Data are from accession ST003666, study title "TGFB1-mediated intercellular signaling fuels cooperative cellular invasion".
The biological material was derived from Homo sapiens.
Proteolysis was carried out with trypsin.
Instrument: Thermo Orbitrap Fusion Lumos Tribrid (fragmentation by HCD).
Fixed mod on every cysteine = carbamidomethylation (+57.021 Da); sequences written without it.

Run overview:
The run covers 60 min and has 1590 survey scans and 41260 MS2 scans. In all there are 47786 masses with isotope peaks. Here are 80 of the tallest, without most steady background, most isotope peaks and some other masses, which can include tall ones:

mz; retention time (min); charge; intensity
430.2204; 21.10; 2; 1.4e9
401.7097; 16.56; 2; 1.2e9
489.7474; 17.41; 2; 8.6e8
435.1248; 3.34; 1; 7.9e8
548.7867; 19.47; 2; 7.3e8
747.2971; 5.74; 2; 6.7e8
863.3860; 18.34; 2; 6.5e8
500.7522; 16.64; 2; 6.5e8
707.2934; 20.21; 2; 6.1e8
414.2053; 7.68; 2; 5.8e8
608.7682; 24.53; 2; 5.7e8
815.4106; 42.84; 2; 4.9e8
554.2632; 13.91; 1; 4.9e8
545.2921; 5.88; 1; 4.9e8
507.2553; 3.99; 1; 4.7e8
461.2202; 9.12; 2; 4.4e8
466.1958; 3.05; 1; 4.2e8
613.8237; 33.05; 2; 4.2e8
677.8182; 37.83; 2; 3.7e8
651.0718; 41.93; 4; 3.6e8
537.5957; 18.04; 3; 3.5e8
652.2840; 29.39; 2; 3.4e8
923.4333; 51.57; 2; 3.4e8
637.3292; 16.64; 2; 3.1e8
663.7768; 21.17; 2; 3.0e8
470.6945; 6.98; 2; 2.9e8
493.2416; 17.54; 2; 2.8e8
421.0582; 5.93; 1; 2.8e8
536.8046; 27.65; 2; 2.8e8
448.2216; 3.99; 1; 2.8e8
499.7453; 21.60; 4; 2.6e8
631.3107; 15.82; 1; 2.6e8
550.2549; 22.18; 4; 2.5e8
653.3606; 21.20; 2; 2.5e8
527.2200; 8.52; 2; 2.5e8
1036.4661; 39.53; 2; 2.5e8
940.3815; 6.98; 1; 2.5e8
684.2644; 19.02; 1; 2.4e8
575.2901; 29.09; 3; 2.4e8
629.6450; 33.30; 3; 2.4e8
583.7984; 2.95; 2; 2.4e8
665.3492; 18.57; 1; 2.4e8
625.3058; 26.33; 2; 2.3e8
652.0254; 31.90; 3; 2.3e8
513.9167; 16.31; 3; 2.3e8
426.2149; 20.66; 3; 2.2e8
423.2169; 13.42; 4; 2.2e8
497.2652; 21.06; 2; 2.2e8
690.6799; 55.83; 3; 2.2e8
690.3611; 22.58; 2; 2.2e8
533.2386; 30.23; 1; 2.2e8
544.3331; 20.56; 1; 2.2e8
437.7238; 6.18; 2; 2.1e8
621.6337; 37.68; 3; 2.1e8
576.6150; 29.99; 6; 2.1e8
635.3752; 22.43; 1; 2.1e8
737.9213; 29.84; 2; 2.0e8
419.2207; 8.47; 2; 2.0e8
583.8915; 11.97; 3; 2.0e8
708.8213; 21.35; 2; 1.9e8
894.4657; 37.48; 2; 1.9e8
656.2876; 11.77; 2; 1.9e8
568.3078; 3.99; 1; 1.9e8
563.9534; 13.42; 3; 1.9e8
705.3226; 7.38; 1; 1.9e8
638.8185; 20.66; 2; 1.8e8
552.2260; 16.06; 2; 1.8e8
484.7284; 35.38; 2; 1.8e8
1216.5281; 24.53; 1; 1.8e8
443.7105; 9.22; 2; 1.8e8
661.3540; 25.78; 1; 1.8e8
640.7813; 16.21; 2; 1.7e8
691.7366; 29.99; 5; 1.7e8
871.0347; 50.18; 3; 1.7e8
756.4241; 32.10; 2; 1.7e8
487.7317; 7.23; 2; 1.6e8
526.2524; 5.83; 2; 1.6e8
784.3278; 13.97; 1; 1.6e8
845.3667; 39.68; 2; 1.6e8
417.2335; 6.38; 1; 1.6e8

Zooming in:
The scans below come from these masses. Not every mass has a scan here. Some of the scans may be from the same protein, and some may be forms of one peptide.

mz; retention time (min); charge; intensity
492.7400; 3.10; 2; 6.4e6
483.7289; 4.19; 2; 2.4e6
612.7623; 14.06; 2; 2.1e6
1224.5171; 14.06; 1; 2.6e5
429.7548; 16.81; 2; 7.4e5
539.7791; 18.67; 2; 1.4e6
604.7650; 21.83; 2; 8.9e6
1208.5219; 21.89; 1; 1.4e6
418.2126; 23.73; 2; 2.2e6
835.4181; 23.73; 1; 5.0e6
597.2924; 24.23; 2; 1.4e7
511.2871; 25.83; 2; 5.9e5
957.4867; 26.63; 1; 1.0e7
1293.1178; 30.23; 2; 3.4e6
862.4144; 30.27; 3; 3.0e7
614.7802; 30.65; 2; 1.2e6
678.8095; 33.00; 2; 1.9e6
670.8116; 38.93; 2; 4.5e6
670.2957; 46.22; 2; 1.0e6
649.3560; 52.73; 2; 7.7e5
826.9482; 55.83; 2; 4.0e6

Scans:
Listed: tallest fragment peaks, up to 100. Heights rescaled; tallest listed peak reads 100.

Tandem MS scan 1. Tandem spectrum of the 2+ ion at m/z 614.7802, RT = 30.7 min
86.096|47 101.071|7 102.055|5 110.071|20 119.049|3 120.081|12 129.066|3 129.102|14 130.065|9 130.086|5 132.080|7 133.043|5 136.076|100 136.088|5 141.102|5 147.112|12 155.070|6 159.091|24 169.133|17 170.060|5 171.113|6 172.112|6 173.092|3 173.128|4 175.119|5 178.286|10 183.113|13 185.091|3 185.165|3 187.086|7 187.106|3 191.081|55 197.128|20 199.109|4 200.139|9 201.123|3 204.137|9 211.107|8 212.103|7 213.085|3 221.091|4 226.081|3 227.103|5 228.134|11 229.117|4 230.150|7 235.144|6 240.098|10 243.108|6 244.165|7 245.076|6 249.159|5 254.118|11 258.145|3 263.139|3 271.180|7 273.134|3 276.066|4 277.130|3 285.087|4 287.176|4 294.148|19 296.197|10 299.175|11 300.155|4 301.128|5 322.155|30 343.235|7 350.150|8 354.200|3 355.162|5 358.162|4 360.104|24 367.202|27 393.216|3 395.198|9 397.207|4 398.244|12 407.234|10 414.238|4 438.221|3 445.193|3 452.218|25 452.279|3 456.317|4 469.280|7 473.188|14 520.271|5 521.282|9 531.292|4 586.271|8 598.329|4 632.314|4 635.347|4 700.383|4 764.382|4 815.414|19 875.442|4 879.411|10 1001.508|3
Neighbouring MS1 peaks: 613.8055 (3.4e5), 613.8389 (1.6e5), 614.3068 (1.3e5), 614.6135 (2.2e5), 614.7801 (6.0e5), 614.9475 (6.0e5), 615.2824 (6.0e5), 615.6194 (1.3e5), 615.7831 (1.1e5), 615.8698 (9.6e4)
Ion assignments: 147.11 y1, 294.15 y2, 407.23 y3, 635.35 y5, 764.38 y6, 879.41 y7, 350.15 b2, 129.10 y1-H2O, 130.09 y1-NH3, 230.15 y2-CH4SO, 343.24 y3-CH4SO, 456.32 y4-CH4SO, 700.38 y6-CH4SO, 815.41 y7-CH4SO, 322.16 a2, 358.16 EDL internal, 360.10 DED internal, 473.19 DEDL internal, 86.10 imm(L/I), 102.06 imm(E), 136.08 imm(Y), 159.09 imm(W)
Match: YWDEDLLM[+15.9949]K [0.80]; or something unlisted [0.20]
Source protein: Secretogranin-2 (SCG2, P13521), if the peptide is right

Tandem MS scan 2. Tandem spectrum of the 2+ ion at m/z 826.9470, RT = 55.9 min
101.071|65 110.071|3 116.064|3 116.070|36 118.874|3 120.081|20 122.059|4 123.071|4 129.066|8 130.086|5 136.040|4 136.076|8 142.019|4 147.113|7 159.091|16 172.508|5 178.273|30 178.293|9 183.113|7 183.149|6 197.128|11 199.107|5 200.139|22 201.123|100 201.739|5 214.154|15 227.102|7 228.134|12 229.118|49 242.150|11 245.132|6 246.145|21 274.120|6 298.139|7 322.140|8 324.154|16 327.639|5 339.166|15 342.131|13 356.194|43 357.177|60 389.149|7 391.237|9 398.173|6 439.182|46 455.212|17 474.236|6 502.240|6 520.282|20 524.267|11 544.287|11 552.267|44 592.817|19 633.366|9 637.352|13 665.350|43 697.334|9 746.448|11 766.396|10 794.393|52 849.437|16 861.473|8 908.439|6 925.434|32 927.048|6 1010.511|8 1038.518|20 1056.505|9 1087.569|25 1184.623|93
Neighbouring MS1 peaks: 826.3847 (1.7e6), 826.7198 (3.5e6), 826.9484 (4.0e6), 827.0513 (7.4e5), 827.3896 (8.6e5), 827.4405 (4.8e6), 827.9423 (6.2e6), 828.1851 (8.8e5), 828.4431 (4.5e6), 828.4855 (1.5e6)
Ion assignments: 147.11 y1, 391.24 y3, 520.28 y4, 633.37 y5, 746.45 y6, 861.47 y7, 1087.57 y9, 544.29 y9²⁺, 1184.62 y10, 592.82 y10²⁺, 228.13 b2, 356.19 b3, 130.09 y1-NH3, 339.17 b3-NH3, 200.14 a2, 324.15 PPE internal, 342.13 PED internal, 439.18 PPED internal, 455.21 PEDL internal, 552.27 PPEDL internal, 665.35 PPEDLI internal, 101.07 imm(Q)
Match: NLQIPPEDLIEMLK [0.99]
Source protein: Secretogranin-2 (SCG2, P13521)

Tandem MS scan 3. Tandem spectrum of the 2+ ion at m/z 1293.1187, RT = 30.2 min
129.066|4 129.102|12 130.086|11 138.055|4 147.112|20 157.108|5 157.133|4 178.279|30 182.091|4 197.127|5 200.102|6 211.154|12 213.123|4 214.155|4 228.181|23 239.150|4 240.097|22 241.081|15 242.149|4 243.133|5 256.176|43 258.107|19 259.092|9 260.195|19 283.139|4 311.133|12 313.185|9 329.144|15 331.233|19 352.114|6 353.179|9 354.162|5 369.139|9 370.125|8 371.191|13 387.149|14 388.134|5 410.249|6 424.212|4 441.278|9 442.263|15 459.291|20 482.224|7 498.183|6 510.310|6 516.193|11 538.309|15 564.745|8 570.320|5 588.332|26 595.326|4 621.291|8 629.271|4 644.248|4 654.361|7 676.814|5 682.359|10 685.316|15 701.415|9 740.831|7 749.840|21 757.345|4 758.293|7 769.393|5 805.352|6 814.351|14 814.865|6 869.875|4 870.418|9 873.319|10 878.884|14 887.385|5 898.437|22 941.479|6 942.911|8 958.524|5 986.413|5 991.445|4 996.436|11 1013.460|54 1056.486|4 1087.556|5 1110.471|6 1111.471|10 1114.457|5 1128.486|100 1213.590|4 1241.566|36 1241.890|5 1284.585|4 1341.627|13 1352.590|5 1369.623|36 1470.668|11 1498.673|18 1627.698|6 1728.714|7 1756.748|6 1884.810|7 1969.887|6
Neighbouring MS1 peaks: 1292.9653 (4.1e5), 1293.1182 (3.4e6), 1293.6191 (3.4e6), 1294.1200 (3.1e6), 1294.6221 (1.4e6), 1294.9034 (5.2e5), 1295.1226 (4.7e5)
Ion assignments: 147.11 y1, 260.20 y2, 331.23 y3, 459.29 y4, 588.33 y5, 701.42 y6, 958.52 y8, 1087.56 y9, 256.18 b2, 410.25 b4, 538.31 b5, 595.33 b6, 682.36 b7, 769.39 b8, 898.44 b9, 1013.46 b10, 1128.49 b11, 564.75 b11²⁺, 1241.57 b12, 621.29 b12²⁺, 1369.62 b13, 685.32 b13²⁺, 1498.67 b14, 749.84 b14²⁺, 1627.70 b15, 814.35 b15²⁺, 1756.75 b16, 878.88 b16²⁺, 1884.81 b17, 942.91 b17²⁺, 129.10 y1-H2O, 130.09 y1-NH3, 441.28 y4-H2O, 442.26 y4-NH3, 570.32 y5-H2O, 941.48 y8-NH3, 239.15 b2-NH3, 996.44 b10-NH3, 1110.47 b11-H2O, 1111.47 b11-NH3, 1352.59 b13-NH3, 740.83 b14-H2O²⁺, 805.35 b15-H2O²⁺, 869.88 b16-H2O²⁺, 228.18 a2, 510.31 a5, 654.36 a7, 1341.63 a13, 1470.67 a14, 1284.59 parent-NH3²⁺, 197.13 VP internal, 200.10 QA internal, 214.16 LQ-CO internal, 240.10 QE-H2O internal, 241.08 EE-H2O internal, 242.15 LQ internal, 243.13 IE internal, 258.11 QE internal, 259.09 EE internal, 283.14 PGQ internal, 311.13 EQA-H2O internal, 313.19 QAI internal, 329.14 EQA internal, 353.18 LQE-H2O internal, 369.14 QEE-H2O internal, 370.13 EEE-H2O internal, 371.19 LQE internal, 387.15 QEE internal, 388.13 EEE internal, 516.19 QEEE internal
Match: RVPGQGSSEDDLQEEEQIEQAIK [0.99]
Source protein: Secretogranin-2 (SCG2, P13521)

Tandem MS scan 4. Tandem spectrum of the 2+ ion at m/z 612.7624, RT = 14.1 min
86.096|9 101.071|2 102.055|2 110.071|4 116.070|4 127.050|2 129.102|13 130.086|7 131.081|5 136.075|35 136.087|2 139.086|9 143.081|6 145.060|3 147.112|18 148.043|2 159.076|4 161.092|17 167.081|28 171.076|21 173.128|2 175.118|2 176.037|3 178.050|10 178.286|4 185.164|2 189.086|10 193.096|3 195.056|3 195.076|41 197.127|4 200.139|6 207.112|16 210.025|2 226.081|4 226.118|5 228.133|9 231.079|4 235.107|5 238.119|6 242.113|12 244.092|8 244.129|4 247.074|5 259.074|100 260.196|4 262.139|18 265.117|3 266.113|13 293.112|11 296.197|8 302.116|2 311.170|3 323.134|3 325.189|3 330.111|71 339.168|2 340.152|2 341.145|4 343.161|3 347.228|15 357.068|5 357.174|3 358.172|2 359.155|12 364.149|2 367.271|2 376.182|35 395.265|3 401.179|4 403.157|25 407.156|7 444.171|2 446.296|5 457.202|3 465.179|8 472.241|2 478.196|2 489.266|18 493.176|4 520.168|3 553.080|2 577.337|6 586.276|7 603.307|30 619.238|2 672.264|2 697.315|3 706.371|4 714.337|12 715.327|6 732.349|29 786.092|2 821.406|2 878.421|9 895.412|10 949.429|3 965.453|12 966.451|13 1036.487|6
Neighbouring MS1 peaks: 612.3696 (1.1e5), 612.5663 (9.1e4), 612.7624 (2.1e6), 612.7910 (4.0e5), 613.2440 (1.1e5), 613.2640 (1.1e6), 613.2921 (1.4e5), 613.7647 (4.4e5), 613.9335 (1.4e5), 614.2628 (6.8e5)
Ion assignments: 147.11 y1, 262.14 y2, 376.18 y3, 489.27 y4, 603.31 y5, 732.35 y6, 895.41 y7, 966.45 y8, 259.07 b2, 330.11 b3, 493.18 b4, 129.10 y1-H2O, 130.09 y1-NH3, 244.13 y2-H2O, 358.17 y3-H2O, 359.16 y3-NH3, 472.24 y4-NH3, 586.28 y5-NH3, 714.34 y6-H2O, 715.33 y6-NH3, 949.43 y8-NH3, 195.08 b2-CH4SO, 266.11 b3-CH4SO, 672.26 b6-CH4SO, 231.08 a2, 302.12 a3, 465.18 a4, 200.14 NL-CO internal, 207.11 AY-CO internal, 226.08 EN-H2O internal, 228.13 NL internal, 235.11 AY internal, 244.09 EN internal, 265.12 YE-CO internal, 293.11 YE internal, 339.17 ENL-H2O internal, 343.16 LND internal, 357.17 ENL internal, 364.15 AYE internal, 407.16 YEN internal, 457.20 NLND internal, 86.10 imm(L/I), 101.07 imm(Q), 102.06 imm(E), 136.08 imm(Y)
Match: [-17.0265]-QM[+15.9949]AYENLNDK [0.99]
Source protein: Secretogranin-2 (SCG2, P13521)

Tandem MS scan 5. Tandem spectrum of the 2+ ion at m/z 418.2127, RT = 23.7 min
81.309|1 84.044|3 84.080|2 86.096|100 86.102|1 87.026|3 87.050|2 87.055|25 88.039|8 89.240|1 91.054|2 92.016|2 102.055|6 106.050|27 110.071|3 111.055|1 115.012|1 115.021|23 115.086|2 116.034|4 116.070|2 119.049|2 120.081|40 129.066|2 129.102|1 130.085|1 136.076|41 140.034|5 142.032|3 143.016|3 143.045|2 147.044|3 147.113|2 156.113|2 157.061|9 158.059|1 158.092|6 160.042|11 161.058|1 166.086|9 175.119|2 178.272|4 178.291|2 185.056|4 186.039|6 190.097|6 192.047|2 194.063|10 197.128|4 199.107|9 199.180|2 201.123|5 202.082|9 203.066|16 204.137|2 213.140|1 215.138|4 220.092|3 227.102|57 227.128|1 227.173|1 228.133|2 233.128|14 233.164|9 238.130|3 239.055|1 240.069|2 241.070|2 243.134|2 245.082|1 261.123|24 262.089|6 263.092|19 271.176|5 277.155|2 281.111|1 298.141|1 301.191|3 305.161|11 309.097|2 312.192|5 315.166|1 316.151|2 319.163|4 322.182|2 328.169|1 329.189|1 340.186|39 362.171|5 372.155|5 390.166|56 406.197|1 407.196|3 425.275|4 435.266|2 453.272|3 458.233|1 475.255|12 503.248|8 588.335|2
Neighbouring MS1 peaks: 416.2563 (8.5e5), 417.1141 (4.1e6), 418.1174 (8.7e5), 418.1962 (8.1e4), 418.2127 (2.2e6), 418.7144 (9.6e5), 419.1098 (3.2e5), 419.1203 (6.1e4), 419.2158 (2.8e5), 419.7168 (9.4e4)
Ion assignments: 106.05 y1, 220.09 y2, 261.12 b2, 390.17 b3, 503.25 b4, 88.04 y1-H2O, 202.08 y2-H2O, 203.07 y2-NH3, 315.17 y3-H2O, 316.15 y3-NH3, 372.16 b3-H2O, 233.13 a2, 362.17 a3, 475.26 a4, 199.11 PE-CO internal, 199.18 II-CO internal, 215.14 EI-CO internal, 227.10 PE internal, 227.17 II internal, 228.13 IN internal, 243.13 EI internal, 340.19 PEI internal, 453.27 PEII internal, 84.04 imm(E-H2O), 86.10 imm(L/I), 87.06 imm(N), 102.06 imm(E), 136.08 imm(Y)
Match: YPEIINS [0.90]
Source protein: Secretogranin-2 (SCG2, P13521)

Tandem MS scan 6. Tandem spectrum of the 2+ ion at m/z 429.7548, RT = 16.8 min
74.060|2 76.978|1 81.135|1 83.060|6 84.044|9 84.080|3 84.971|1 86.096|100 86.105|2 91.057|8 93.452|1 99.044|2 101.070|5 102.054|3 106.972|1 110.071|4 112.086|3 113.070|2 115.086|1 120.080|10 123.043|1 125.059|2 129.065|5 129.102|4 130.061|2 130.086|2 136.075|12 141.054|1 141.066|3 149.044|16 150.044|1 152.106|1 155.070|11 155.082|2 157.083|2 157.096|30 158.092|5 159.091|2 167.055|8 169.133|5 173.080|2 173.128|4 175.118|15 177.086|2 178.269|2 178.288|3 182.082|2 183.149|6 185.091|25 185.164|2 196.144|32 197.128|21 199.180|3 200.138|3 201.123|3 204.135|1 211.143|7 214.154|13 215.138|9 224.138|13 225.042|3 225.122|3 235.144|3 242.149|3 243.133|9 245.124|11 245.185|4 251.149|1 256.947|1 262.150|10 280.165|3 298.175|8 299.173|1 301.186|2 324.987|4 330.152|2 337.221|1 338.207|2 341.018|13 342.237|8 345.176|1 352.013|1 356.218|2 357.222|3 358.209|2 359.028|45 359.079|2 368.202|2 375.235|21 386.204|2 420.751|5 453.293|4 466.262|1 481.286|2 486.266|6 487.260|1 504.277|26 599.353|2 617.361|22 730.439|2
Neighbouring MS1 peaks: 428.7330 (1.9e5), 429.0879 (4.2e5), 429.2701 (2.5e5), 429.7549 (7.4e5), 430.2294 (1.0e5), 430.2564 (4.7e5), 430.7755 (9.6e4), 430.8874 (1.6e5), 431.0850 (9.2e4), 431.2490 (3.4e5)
Ion assignments: 175.12 y1, 262.15 y2, 375.24 y3, 504.28 y4, 617.36 y5, 730.44 y6, 242.15 b2, 158.09 y1-NH3, 245.12 y2-NH3, 357.22 y3-H2O, 358.21 y3-NH3, 486.27 y4-H2O, 599.35 y5-H2O, 224.14 b2-H2O, 225.12 b2-NH3, 337.22 b3-H2O, 338.21 b3-NH3, 466.26 b4-H2O, 101.07 a1, 214.15 a2, 420.75 parent-H2O²⁺, 356.22 LIE internal, 84.04 imm(E-H2O), 86.10 imm(L/I), 102.05 imm(E), 112.09 imm(R-NH3)
Match: QLIEISR [0.99]
Source protein: Secretogranin-2 (SCG2, P13521)

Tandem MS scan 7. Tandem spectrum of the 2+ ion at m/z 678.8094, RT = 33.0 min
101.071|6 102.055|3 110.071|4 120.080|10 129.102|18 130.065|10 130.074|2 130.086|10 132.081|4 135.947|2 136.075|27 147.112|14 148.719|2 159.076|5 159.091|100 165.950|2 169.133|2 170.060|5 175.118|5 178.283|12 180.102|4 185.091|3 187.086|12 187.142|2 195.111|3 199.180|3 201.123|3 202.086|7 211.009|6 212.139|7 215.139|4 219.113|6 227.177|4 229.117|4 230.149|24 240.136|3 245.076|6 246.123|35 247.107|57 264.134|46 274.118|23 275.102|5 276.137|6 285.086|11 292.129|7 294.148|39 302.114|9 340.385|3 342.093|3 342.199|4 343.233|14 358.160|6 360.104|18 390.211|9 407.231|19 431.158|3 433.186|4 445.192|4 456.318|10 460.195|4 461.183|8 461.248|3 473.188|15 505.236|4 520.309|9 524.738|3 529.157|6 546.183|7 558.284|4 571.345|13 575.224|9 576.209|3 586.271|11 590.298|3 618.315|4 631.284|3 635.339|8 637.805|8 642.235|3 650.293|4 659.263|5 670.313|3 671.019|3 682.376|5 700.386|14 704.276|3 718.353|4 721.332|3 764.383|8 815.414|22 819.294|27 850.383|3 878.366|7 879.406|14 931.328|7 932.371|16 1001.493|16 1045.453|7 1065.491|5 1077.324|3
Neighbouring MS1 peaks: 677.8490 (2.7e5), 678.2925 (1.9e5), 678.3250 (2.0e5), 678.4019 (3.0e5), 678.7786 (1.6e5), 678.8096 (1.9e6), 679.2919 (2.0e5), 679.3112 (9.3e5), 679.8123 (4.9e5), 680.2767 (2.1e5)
Ion assignments: 147.11 y1, 294.15 y2, 407.23 y3, 520.31 y4, 635.34 y5, 764.38 y6, 879.41 y7, 1065.49 y8, 292.13 b2, 129.10 y1-H2O, 130.09 y1-NH3, 230.15 y2-CH4SO, 276.14 y2-H2O, 343.23 y3-CH4SO, 456.32 y4-CH4SO, 571.35 y5-CH4SO, 618.32 y5-NH3, 700.39 y6-CH4SO, 815.41 y7-CH4SO, 1001.49 y8-CH4SO, 524.74 y8-NH3²⁺, 274.12 b2-H2O, 275.10 b2-NH3, 460.20 b3-H2O, 461.18 b3-NH3, 575.22 b4-H2O, 576.21 b4-NH3, 819.29 b6-H2O, 932.37 b7-H2O, 1045.45 b8-H2O, 101.07 a1, 264.13 a2, 199.18 LL-CO internal, 201.12 DL-CO internal, 227.18 LL internal, 229.12 DL internal, 245.08 DE internal, 302.11 WD internal, 342.09 DED-H2O internal, 358.16 EDL internal, 360.10 DED internal, 431.16 WDE internal, 473.19 DEDL internal, 546.18 WDED internal, 102.06 imm(E), 136.08 imm(Y), 159.09 imm(W)
Match: QYWDEDLLM[+15.9949]K [0.99]
Source protein: Secretogranin-2 (SCG2, P13521)

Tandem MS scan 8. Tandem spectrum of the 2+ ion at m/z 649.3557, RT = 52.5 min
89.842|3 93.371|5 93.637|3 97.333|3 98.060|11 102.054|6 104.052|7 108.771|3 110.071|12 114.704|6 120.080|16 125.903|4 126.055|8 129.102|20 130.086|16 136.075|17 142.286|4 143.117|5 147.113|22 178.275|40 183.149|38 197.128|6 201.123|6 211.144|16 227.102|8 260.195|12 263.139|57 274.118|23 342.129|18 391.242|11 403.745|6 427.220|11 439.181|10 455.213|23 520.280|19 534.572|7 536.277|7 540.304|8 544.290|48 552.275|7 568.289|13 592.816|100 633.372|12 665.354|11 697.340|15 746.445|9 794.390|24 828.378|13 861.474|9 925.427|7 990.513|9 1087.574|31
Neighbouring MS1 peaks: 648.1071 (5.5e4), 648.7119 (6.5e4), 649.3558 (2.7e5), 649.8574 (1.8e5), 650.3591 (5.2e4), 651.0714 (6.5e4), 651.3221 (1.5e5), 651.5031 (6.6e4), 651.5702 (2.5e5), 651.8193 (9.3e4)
Compared with scan 2, this peptide measures about 355.18 Da lighter. Recurring here: scan 2's y3, y4, y5, y6, y7, y9, y9²⁺ and y10²⁺.
Ion assignments: 147.11 y1, 260.20 y2, 391.24 y3, 520.28 y4, 633.37 y5, 746.45 y6, 861.47 y7, 990.51 y8, 1087.57 y9, 544.29 y9²⁺, 592.82 y10²⁺, 211.14 b2, 552.28 b5, 665.35 b6, 129.10 y1-H2O, 130.09 y1-NH3, 183.15 a2, 227.10 PE internal, 342.13 PED internal, 439.18 PPED internal, 455.21 PEDL internal, 697.34 PEDLIE internal, 102.05 imm(E), 104.05 imm(M)
Match: IPPEDLIEMLK [0.99]
Source protein: Secretogranin-2 (SCG2, P13521)

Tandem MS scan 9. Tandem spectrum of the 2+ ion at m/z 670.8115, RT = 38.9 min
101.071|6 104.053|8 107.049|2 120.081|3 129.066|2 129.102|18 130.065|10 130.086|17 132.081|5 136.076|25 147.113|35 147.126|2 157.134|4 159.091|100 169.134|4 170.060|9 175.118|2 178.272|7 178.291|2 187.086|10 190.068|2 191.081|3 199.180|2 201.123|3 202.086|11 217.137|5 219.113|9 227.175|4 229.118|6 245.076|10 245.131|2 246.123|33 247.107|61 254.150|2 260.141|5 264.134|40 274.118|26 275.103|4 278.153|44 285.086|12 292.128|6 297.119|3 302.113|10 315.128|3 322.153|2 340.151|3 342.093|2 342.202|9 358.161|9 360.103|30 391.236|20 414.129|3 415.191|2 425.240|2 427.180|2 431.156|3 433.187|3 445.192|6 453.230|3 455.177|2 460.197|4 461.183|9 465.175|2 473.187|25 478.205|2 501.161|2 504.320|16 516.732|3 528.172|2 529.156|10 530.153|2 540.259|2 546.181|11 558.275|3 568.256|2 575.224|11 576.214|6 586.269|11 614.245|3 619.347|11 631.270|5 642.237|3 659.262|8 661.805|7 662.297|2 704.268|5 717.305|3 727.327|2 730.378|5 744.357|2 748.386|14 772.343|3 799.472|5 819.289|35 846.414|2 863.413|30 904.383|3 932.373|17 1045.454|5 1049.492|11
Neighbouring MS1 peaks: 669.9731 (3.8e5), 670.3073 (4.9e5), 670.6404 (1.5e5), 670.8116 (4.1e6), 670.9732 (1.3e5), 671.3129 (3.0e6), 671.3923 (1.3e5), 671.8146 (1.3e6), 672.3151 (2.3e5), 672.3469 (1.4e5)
Relative to scan 7, the neutral mass is about 16.00 Da lighter. Recurring here: scan 7's b2 and y1. Moved by the same mass: scan 7's y2 to 278.15, y3 to 391.24, y4 to 504.32, y5 to 619.35, y6 to 748.39.
Ion assignments: 147.11 y1, 278.15 y2, 391.24 y3, 504.32 y4, 619.35 y5, 748.39 y6, 863.41 y7, 1049.49 y8, 292.13 b2, 478.21 b3, 129.10 y1-H2O, 130.09 y1-NH3, 260.14 y2-H2O, 730.38 y6-H2O, 516.73 y8-NH3²⁺, 274.12 b2-H2O, 275.10 b2-NH3, 460.20 b3-H2O, 461.18 b3-NH3, 575.22 b4-H2O, 576.21 b4-NH3, 704.27 b5-H2O, 819.29 b6-H2O, 932.37 b7-H2O, 1045.45 b8-H2O, 101.07 a1, 264.13 a2, 661.81 parent-H2O²⁺, 662.30 parent-NH3²⁺, 199.18 LL-CO internal, 201.12 DL-CO internal, 217.14 LM-CO internal, 227.18 LL internal, 229.12 DL internal, 245.08 DE internal, 245.13 LM internal, 302.11 WD internal, 340.15 EDL-H2O internal, 342.09 DED-H2O internal, 342.20 DLL internal, 358.16 EDL internal, 360.10 DED internal, 431.16 WDE internal, 465.18 YWD internal, 473.19 DEDL internal, 546.18 WDED internal, 104.05 imm(M), 136.08 imm(Y), 159.09 imm(W)
Match: QYWDEDLLMK [0.99]
Source protein: Secretogranin-2 (SCG2, P13521)

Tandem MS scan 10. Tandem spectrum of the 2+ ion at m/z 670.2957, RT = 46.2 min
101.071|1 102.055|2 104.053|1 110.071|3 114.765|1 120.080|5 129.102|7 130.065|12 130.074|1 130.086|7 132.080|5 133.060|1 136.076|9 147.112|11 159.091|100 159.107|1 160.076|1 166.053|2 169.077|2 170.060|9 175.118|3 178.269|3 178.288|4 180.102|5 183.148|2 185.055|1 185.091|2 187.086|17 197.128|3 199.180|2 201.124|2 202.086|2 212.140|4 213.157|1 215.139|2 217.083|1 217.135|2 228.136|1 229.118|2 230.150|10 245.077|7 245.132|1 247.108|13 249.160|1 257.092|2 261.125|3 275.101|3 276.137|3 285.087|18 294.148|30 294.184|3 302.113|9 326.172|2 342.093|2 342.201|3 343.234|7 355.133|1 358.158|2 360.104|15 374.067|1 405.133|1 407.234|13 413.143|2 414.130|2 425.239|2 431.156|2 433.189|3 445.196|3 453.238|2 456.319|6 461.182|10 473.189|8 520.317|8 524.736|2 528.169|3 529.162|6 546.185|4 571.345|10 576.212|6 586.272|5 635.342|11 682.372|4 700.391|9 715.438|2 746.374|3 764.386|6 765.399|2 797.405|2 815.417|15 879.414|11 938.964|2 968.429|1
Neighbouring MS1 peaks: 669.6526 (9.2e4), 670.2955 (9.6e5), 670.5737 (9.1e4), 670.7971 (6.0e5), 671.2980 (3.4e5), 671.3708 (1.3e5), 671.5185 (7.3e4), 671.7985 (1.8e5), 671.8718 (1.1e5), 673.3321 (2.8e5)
Compared with scan 7, the neutral mass is about 17.03 Da lighter. Recurring here: scan 7's y1, y2, y3, y4, y5, y6 and y7. Moved by the same mass: that scan's b2 to 275.10.
Ion assignments: 147.11 y1, 294.15 y2, 407.23 y3, 520.32 y4, 635.34 y5, 764.39 y6, 879.41 y7, 275.10 b2, 461.18 b3, 576.21 b4, 129.10 y1-H2O, 130.09 y1-NH3, 230.15 y2-CH4SO, 276.14 y2-H2O, 343.23 y3-CH4SO, 456.32 y4-CH4SO, 571.35 y5-CH4SO, 700.39 y6-CH4SO, 746.37 y6-H2O, 815.42 y7-CH4SO, 524.74 y8-NH3²⁺, 257.09 b2-H2O, 247.11 a2, 433.19 a3, 201.12 DL-CO internal, 217.08 DE-CO internal, 229.12 DL internal, 245.08 DE internal, 261.13 LM[+15.9949] internal, 302.11 WD internal, 342.09 DED-H2O internal, 342.20 DLL internal, 358.16 EDL internal, 360.10 DED internal, 413.14 WDE-H2O internal, 431.16 WDE internal, 473.19 DEDL internal, 546.19 WDED internal, 101.07 imm(Q), 102.06 imm(E), 104.05 imm(M), 136.08 imm(Y), 159.09 imm(W)
Match: [-17.0265]-QYWDEDLLM[+15.9949]K [0.99]
Source protein: Secretogranin-2 (SCG2, P13521)

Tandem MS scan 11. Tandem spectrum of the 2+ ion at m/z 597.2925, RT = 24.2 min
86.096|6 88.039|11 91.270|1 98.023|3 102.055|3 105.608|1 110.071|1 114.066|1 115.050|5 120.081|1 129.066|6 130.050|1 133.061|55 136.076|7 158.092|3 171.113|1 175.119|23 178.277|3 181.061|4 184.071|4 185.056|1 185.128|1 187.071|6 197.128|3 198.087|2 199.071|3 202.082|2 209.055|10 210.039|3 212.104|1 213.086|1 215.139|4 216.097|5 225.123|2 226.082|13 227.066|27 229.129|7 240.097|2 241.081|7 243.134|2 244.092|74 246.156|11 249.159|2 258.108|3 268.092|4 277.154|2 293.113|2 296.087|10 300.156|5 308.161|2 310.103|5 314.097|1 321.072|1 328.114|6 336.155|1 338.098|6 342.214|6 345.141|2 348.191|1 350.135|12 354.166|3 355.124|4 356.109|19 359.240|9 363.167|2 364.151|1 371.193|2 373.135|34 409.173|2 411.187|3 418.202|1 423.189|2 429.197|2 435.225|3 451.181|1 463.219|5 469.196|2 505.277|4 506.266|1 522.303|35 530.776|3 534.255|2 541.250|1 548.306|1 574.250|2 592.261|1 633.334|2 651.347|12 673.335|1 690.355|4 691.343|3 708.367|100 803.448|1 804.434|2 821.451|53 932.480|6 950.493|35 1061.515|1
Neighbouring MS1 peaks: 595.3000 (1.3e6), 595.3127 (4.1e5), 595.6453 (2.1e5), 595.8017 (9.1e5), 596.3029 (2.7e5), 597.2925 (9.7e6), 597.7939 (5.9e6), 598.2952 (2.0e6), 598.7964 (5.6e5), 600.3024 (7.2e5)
Ion assignments: 175.12 y1, 246.16 y2, 359.24 y3, 522.30 y4, 651.35 y5, 708.37 y6, 821.45 y7, 950.49 y8, 244.09 b2, 373.14 b3, 158.09 y1-NH3, 229.13 y2-NH3, 342.21 y3-NH3, 505.28 y4-NH3, 633.33 y5-H2O, 690.36 y6-H2O, 691.34 y6-NH3, 803.45 y7-H2O, 932.48 y8-H2O, 530.78 y9-H2O²⁺, 226.08 b2-H2O, 227.07 b2-NH3, 355.12 b3-H2O, 356.11 b3-NH3, 469.20 b4-NH3, 88.04 a1, 216.10 a2, 345.14 a3, 171.11 LG internal, 185.13 LA internal, 187.07 GE internal, 215.14 EL-CO internal, 225.12 EL-H2O internal, 240.10 QE-H2O internal, 243.13 EL internal, 249.16 YL-CO internal, 258.11 QE internal, 277.15 YL internal, 293.11 EY internal, 300.16 ELG internal, 348.19 YLA internal, 350.14 GEY internal, 371.19 QEL internal, 429.20 ELGE internal, 463.22 LGEY internal, 86.10 imm(L/I), 102.06 imm(E), 136.08 imm(Y)
Match: DQELGEYLAR [0.99]
Source protein: Secretogranin-2 (SCG2, P13521)

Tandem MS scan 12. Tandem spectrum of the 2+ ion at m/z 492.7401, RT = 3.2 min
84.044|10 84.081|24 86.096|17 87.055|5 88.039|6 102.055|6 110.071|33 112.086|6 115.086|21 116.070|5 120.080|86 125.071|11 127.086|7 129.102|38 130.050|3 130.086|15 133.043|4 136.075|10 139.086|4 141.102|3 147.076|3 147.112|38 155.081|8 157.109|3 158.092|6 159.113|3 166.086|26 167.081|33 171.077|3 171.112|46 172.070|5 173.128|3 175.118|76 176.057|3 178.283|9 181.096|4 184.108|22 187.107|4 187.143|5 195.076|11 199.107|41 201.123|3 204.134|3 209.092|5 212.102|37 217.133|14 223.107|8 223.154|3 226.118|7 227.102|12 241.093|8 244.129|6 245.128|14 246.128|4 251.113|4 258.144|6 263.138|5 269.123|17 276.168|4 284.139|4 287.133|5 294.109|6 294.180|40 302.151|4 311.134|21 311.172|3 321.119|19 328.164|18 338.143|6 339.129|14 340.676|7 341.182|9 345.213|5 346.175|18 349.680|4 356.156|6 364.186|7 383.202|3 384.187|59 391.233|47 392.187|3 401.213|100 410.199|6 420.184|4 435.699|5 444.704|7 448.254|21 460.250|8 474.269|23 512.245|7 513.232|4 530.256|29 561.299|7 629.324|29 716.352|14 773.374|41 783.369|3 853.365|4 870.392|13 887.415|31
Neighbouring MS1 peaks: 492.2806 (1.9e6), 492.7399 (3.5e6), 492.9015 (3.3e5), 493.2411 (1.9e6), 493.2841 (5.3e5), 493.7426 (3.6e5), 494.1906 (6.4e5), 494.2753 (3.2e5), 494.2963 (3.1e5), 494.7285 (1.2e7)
Ion assignments: 175.12 y1, 401.21 y3, 530.26 y4, 629.32 y5, 716.35 y6, 773.37 y7, 887.42 y8, 212.10 b2, 269.12 b3, 356.16 b4, 157.11 y1-H2O, 158.09 y1-NH3, 287.13 y2-NH3, 383.20 y3-H2O, 384.19 y3-NH3, 512.25 y4-H2O, 513.23 y4-NH3, 870.39 y8-NH3, 435.70 y8-NH3²⁺, 195.08 b2-NH3, 251.11 b3-H2O, 338.14 b4-H2O, 339.13 b4-NH3, 184.11 a2, 226.12 GSV-H2O internal, 244.13 GSV internal, 84.04 imm(E-H2O), 87.06 imm(N), 102.06 imm(E), 112.09 imm(R-NH3)
Match: PNGSVEPER [0.99]
Source protein: Secretogranin-2 (SCG2, P13521)

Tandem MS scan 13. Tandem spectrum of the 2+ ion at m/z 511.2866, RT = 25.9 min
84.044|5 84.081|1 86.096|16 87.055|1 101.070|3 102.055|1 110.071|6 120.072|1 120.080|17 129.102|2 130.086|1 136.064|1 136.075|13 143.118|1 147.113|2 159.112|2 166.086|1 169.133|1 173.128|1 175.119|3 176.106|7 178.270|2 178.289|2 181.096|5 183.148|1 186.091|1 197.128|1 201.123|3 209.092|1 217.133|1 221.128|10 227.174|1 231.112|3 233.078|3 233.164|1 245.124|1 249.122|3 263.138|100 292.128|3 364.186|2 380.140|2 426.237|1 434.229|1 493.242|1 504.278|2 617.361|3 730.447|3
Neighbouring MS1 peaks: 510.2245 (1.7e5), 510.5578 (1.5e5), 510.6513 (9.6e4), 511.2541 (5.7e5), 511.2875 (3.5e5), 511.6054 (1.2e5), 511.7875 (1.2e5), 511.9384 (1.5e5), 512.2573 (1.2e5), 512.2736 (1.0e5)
Relative to scan 6, the neutral mass is about 163.06 Da heavier. The peaks in common include scan 6's y1, y4, y5 and y6.
Ion assignments: 175.12 y1, 504.28 y4, 617.36 y5, 730.45 y6, 292.13 b2, 245.12 y2-NH3, 84.04 imm(E-H2O), 86.10 imm(L/I), 101.07 imm(Q), 102.06 imm(E), 136.08 imm(Y)
Match: YQLIEISR [0.60]; or something unlisted [0.40]
Source protein: Secretogranin-2 (SCG2, P13521), if the peptide is right

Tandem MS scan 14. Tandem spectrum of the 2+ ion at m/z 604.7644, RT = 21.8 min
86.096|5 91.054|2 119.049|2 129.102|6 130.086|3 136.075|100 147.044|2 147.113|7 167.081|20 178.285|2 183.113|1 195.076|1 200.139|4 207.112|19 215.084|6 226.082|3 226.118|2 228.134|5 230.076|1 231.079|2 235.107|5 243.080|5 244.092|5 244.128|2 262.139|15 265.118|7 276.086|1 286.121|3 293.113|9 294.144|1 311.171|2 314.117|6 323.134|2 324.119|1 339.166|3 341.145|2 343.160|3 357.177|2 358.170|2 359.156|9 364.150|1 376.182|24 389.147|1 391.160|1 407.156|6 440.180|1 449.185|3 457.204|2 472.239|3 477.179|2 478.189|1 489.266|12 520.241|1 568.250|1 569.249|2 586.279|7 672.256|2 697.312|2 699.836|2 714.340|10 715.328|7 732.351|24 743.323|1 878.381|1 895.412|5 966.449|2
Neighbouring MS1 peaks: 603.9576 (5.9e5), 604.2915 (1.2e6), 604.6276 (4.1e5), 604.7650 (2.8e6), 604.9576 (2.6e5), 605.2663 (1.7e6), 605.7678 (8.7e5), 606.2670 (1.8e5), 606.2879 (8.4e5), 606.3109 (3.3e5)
Against scan 4, the neutral mass is about 16.00 Da lighter. Recurring here: scan 4's y1, y2, y3, y4, y6, y7 and y8. Moved by the same mass: that scan's b2 to 243.08, b3 to 314.12, b4 to 477.18.
Ion assignments: 147.11 y1, 262.14 y2, 376.18 y3, 489.27 y4, 732.35 y6, 895.41 y7, 966.45 y8, 243.08 b2, 314.12 b3, 477.18 b4, 129.10 y1-H2O, 130.09 y1-NH3, 244.13 y2-H2O, 358.17 y3-H2O, 359.16 y3-NH3, 472.24 y4-NH3, 586.28 y5-NH3, 714.34 y6-H2O, 715.33 y6-NH3, 878.38 y7-NH3, 215.08 a2, 286.12 a3, 449.19 a4, 200.14 NL-CO internal, 207.11 AY-CO internal, 226.08 EN-H2O internal, 228.13 NL internal, 230.08 ND internal, 235.11 AY internal, 244.09 EN internal, 265.12 YE-CO internal, 293.11 YE internal, 339.17 ENL-H2O internal, 343.16 LND internal, 357.18 ENL internal, 364.15 AYE internal, 389.15 YEN-H2O internal, 407.16 YEN internal, 457.20 NLND internal, 478.19 AYEN internal, 520.24 YENL internal, 86.10 imm(L/I), 136.08 imm(Y)
Match: [-17.0265]-QMAYENLNDK [0.99]
Source protein: Secretogranin-2 (SCG2, P13521)

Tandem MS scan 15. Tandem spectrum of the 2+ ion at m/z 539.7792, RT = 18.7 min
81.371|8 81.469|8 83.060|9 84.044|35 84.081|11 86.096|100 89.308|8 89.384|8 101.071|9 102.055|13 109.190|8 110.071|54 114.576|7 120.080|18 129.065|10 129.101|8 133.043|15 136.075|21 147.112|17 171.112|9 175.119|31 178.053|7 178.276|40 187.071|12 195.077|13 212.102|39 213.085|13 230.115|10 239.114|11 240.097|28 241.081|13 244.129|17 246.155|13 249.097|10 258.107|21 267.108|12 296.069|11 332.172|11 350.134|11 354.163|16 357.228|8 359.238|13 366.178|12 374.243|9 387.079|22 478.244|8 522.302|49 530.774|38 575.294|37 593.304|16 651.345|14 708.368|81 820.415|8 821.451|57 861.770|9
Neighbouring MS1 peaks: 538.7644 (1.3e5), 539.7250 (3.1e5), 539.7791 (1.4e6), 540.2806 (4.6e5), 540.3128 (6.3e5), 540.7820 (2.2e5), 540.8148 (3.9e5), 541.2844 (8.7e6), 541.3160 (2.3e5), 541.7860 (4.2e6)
Compared with scan 11, this peptide measures about 115.03 Da lighter. The peaks in common include that scan's y1, y2, y3, y4, y5, y6 and y7. Moved by the same mass: scan 11's b3 to 258.11 (b2 here).
Ion assignments: 175.12 y1, 246.16 y2, 359.24 y3, 522.30 y4, 651.35 y5, 708.37 y6, 821.45 y7, 258.11 b2, 240.10 b2-H2O, 241.08 b2-NH3, 354.16 b3-NH3, 101.07 a1, 230.12 a2, 530.77 parent-H2O²⁺, 171.11 LG internal, 187.07 GE internal, 350.13 GEY internal, 84.04 imm(E-H2O), 86.10 imm(L/I), 102.06 imm(E), 136.08 imm(Y)
Match: QELGEYLAR [0.99]
Source protein: Secretogranin-2 (SCG2, P13521)

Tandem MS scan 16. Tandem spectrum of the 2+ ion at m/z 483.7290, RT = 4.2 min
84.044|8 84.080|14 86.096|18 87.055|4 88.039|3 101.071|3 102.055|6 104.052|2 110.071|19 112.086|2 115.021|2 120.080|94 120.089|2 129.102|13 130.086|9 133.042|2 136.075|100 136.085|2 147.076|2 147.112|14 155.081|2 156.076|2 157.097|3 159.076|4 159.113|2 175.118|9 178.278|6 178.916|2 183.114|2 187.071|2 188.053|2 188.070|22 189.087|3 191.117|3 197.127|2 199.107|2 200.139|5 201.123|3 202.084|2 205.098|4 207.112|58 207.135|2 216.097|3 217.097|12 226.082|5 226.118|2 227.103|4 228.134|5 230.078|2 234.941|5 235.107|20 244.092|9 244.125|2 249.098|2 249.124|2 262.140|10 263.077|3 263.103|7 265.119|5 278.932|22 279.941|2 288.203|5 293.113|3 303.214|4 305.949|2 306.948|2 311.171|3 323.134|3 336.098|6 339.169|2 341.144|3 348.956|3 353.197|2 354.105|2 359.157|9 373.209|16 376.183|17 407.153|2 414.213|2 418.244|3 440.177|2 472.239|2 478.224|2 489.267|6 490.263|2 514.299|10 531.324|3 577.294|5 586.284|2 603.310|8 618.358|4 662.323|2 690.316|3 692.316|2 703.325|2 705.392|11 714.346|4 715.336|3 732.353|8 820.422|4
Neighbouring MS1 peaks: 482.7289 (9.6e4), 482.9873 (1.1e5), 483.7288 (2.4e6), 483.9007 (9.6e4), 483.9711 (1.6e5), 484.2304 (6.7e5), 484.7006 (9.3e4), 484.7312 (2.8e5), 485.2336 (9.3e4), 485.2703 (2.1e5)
Against scan 14, the neutral mass is about 242.07 Da lighter. Recurring here: scan 14's y1, y2, y3, y4 and y6. Shifted by that mass: that scan's b4 to 235.11 (b2 here).
Ion assignments: 147.11 y1, 262.14 y2, 376.18 y3, 489.27 y4, 603.31 y5, 732.35 y6, 235.11 b2, 129.10 y1-H2O, 130.09 y1-NH3, 359.16 y3-NH3, 472.24 y4-NH3, 586.28 y5-NH3, 714.35 y6-H2O, 217.10 b2-H2O, 207.11 a2, 200.14 NL-CO internal, 202.08 ND-CO internal, 216.10 EN-CO internal, 226.08 EN-H2O internal, 228.13 NL internal, 230.08 ND internal, 244.09 EN internal, 265.12 YE-CO internal, 293.11 YE internal, 407.15 YEN internal, 84.04 imm(E-H2O), 84.08 imm(K-NH3), 86.10 imm(L/I), 87.06 imm(N), 88.04 imm(D), 102.06 imm(E), 136.08 imm(Y)
Match: AYENLNDK [0.99]
Source protein: Secretogranin-2 (SCG2, P13521)

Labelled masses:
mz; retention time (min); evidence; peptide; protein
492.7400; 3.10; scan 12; PNGSVEPER; SCG2
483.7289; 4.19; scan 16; AYENLNDK; SCG2
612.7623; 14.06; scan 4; [-17.0265]-QM[+15.9949]AYENLNDK; SCG2
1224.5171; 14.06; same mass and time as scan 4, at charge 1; [-17.0265]-QM[+15.9949]AYENLNDK; SCG2
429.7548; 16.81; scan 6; QLIEISR; SCG2
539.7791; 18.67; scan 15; QELGEYLAR; SCG2
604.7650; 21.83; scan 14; [-17.0265]-QMAYENLNDK; SCG2
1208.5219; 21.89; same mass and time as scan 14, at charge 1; [-17.0265]-QMAYENLNDK; SCG2
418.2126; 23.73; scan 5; YPEIINS; SCG2
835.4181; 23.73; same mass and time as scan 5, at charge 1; YPEIINS; SCG2
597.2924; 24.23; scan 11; DQELGEYLAR; SCG2
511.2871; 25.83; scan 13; YQLIEISR (uncertain); SCG2, if the peptide is right
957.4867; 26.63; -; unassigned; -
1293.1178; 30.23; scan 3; RVPGQGSSEDDLQEEEQIEQAIK; SCG2
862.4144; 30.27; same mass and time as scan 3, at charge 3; RVPGQGSSEDDLQEEEQIEQAIK; SCG2
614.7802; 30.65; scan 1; YWDEDLLM[+15.9949]K (uncertain); SCG2, if the peptide is right
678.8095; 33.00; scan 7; QYWDEDLLM[+15.9949]K; SCG2
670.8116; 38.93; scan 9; QYWDEDLLMK; SCG2
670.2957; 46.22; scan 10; [-17.0265]-QYWDEDLLM[+15.9949]K; SCG2
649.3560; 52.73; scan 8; IPPEDLIEMLK; SCG2
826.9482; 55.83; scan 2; NLQIPPEDLIEMLK; SCG2

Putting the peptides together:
- Scans 2, 3, 4, 5, 6, 7, 8, 9, 10, 11, 12, 14, 15 and 16: 11 peptides of Secretogranin-2 (SCG2, P13521). These scans cover residues 350-370, 375-383, 491-510, 515-521, 526-548 and 583-592 of its 617 residues. Scans 1 and 13 may belong here too.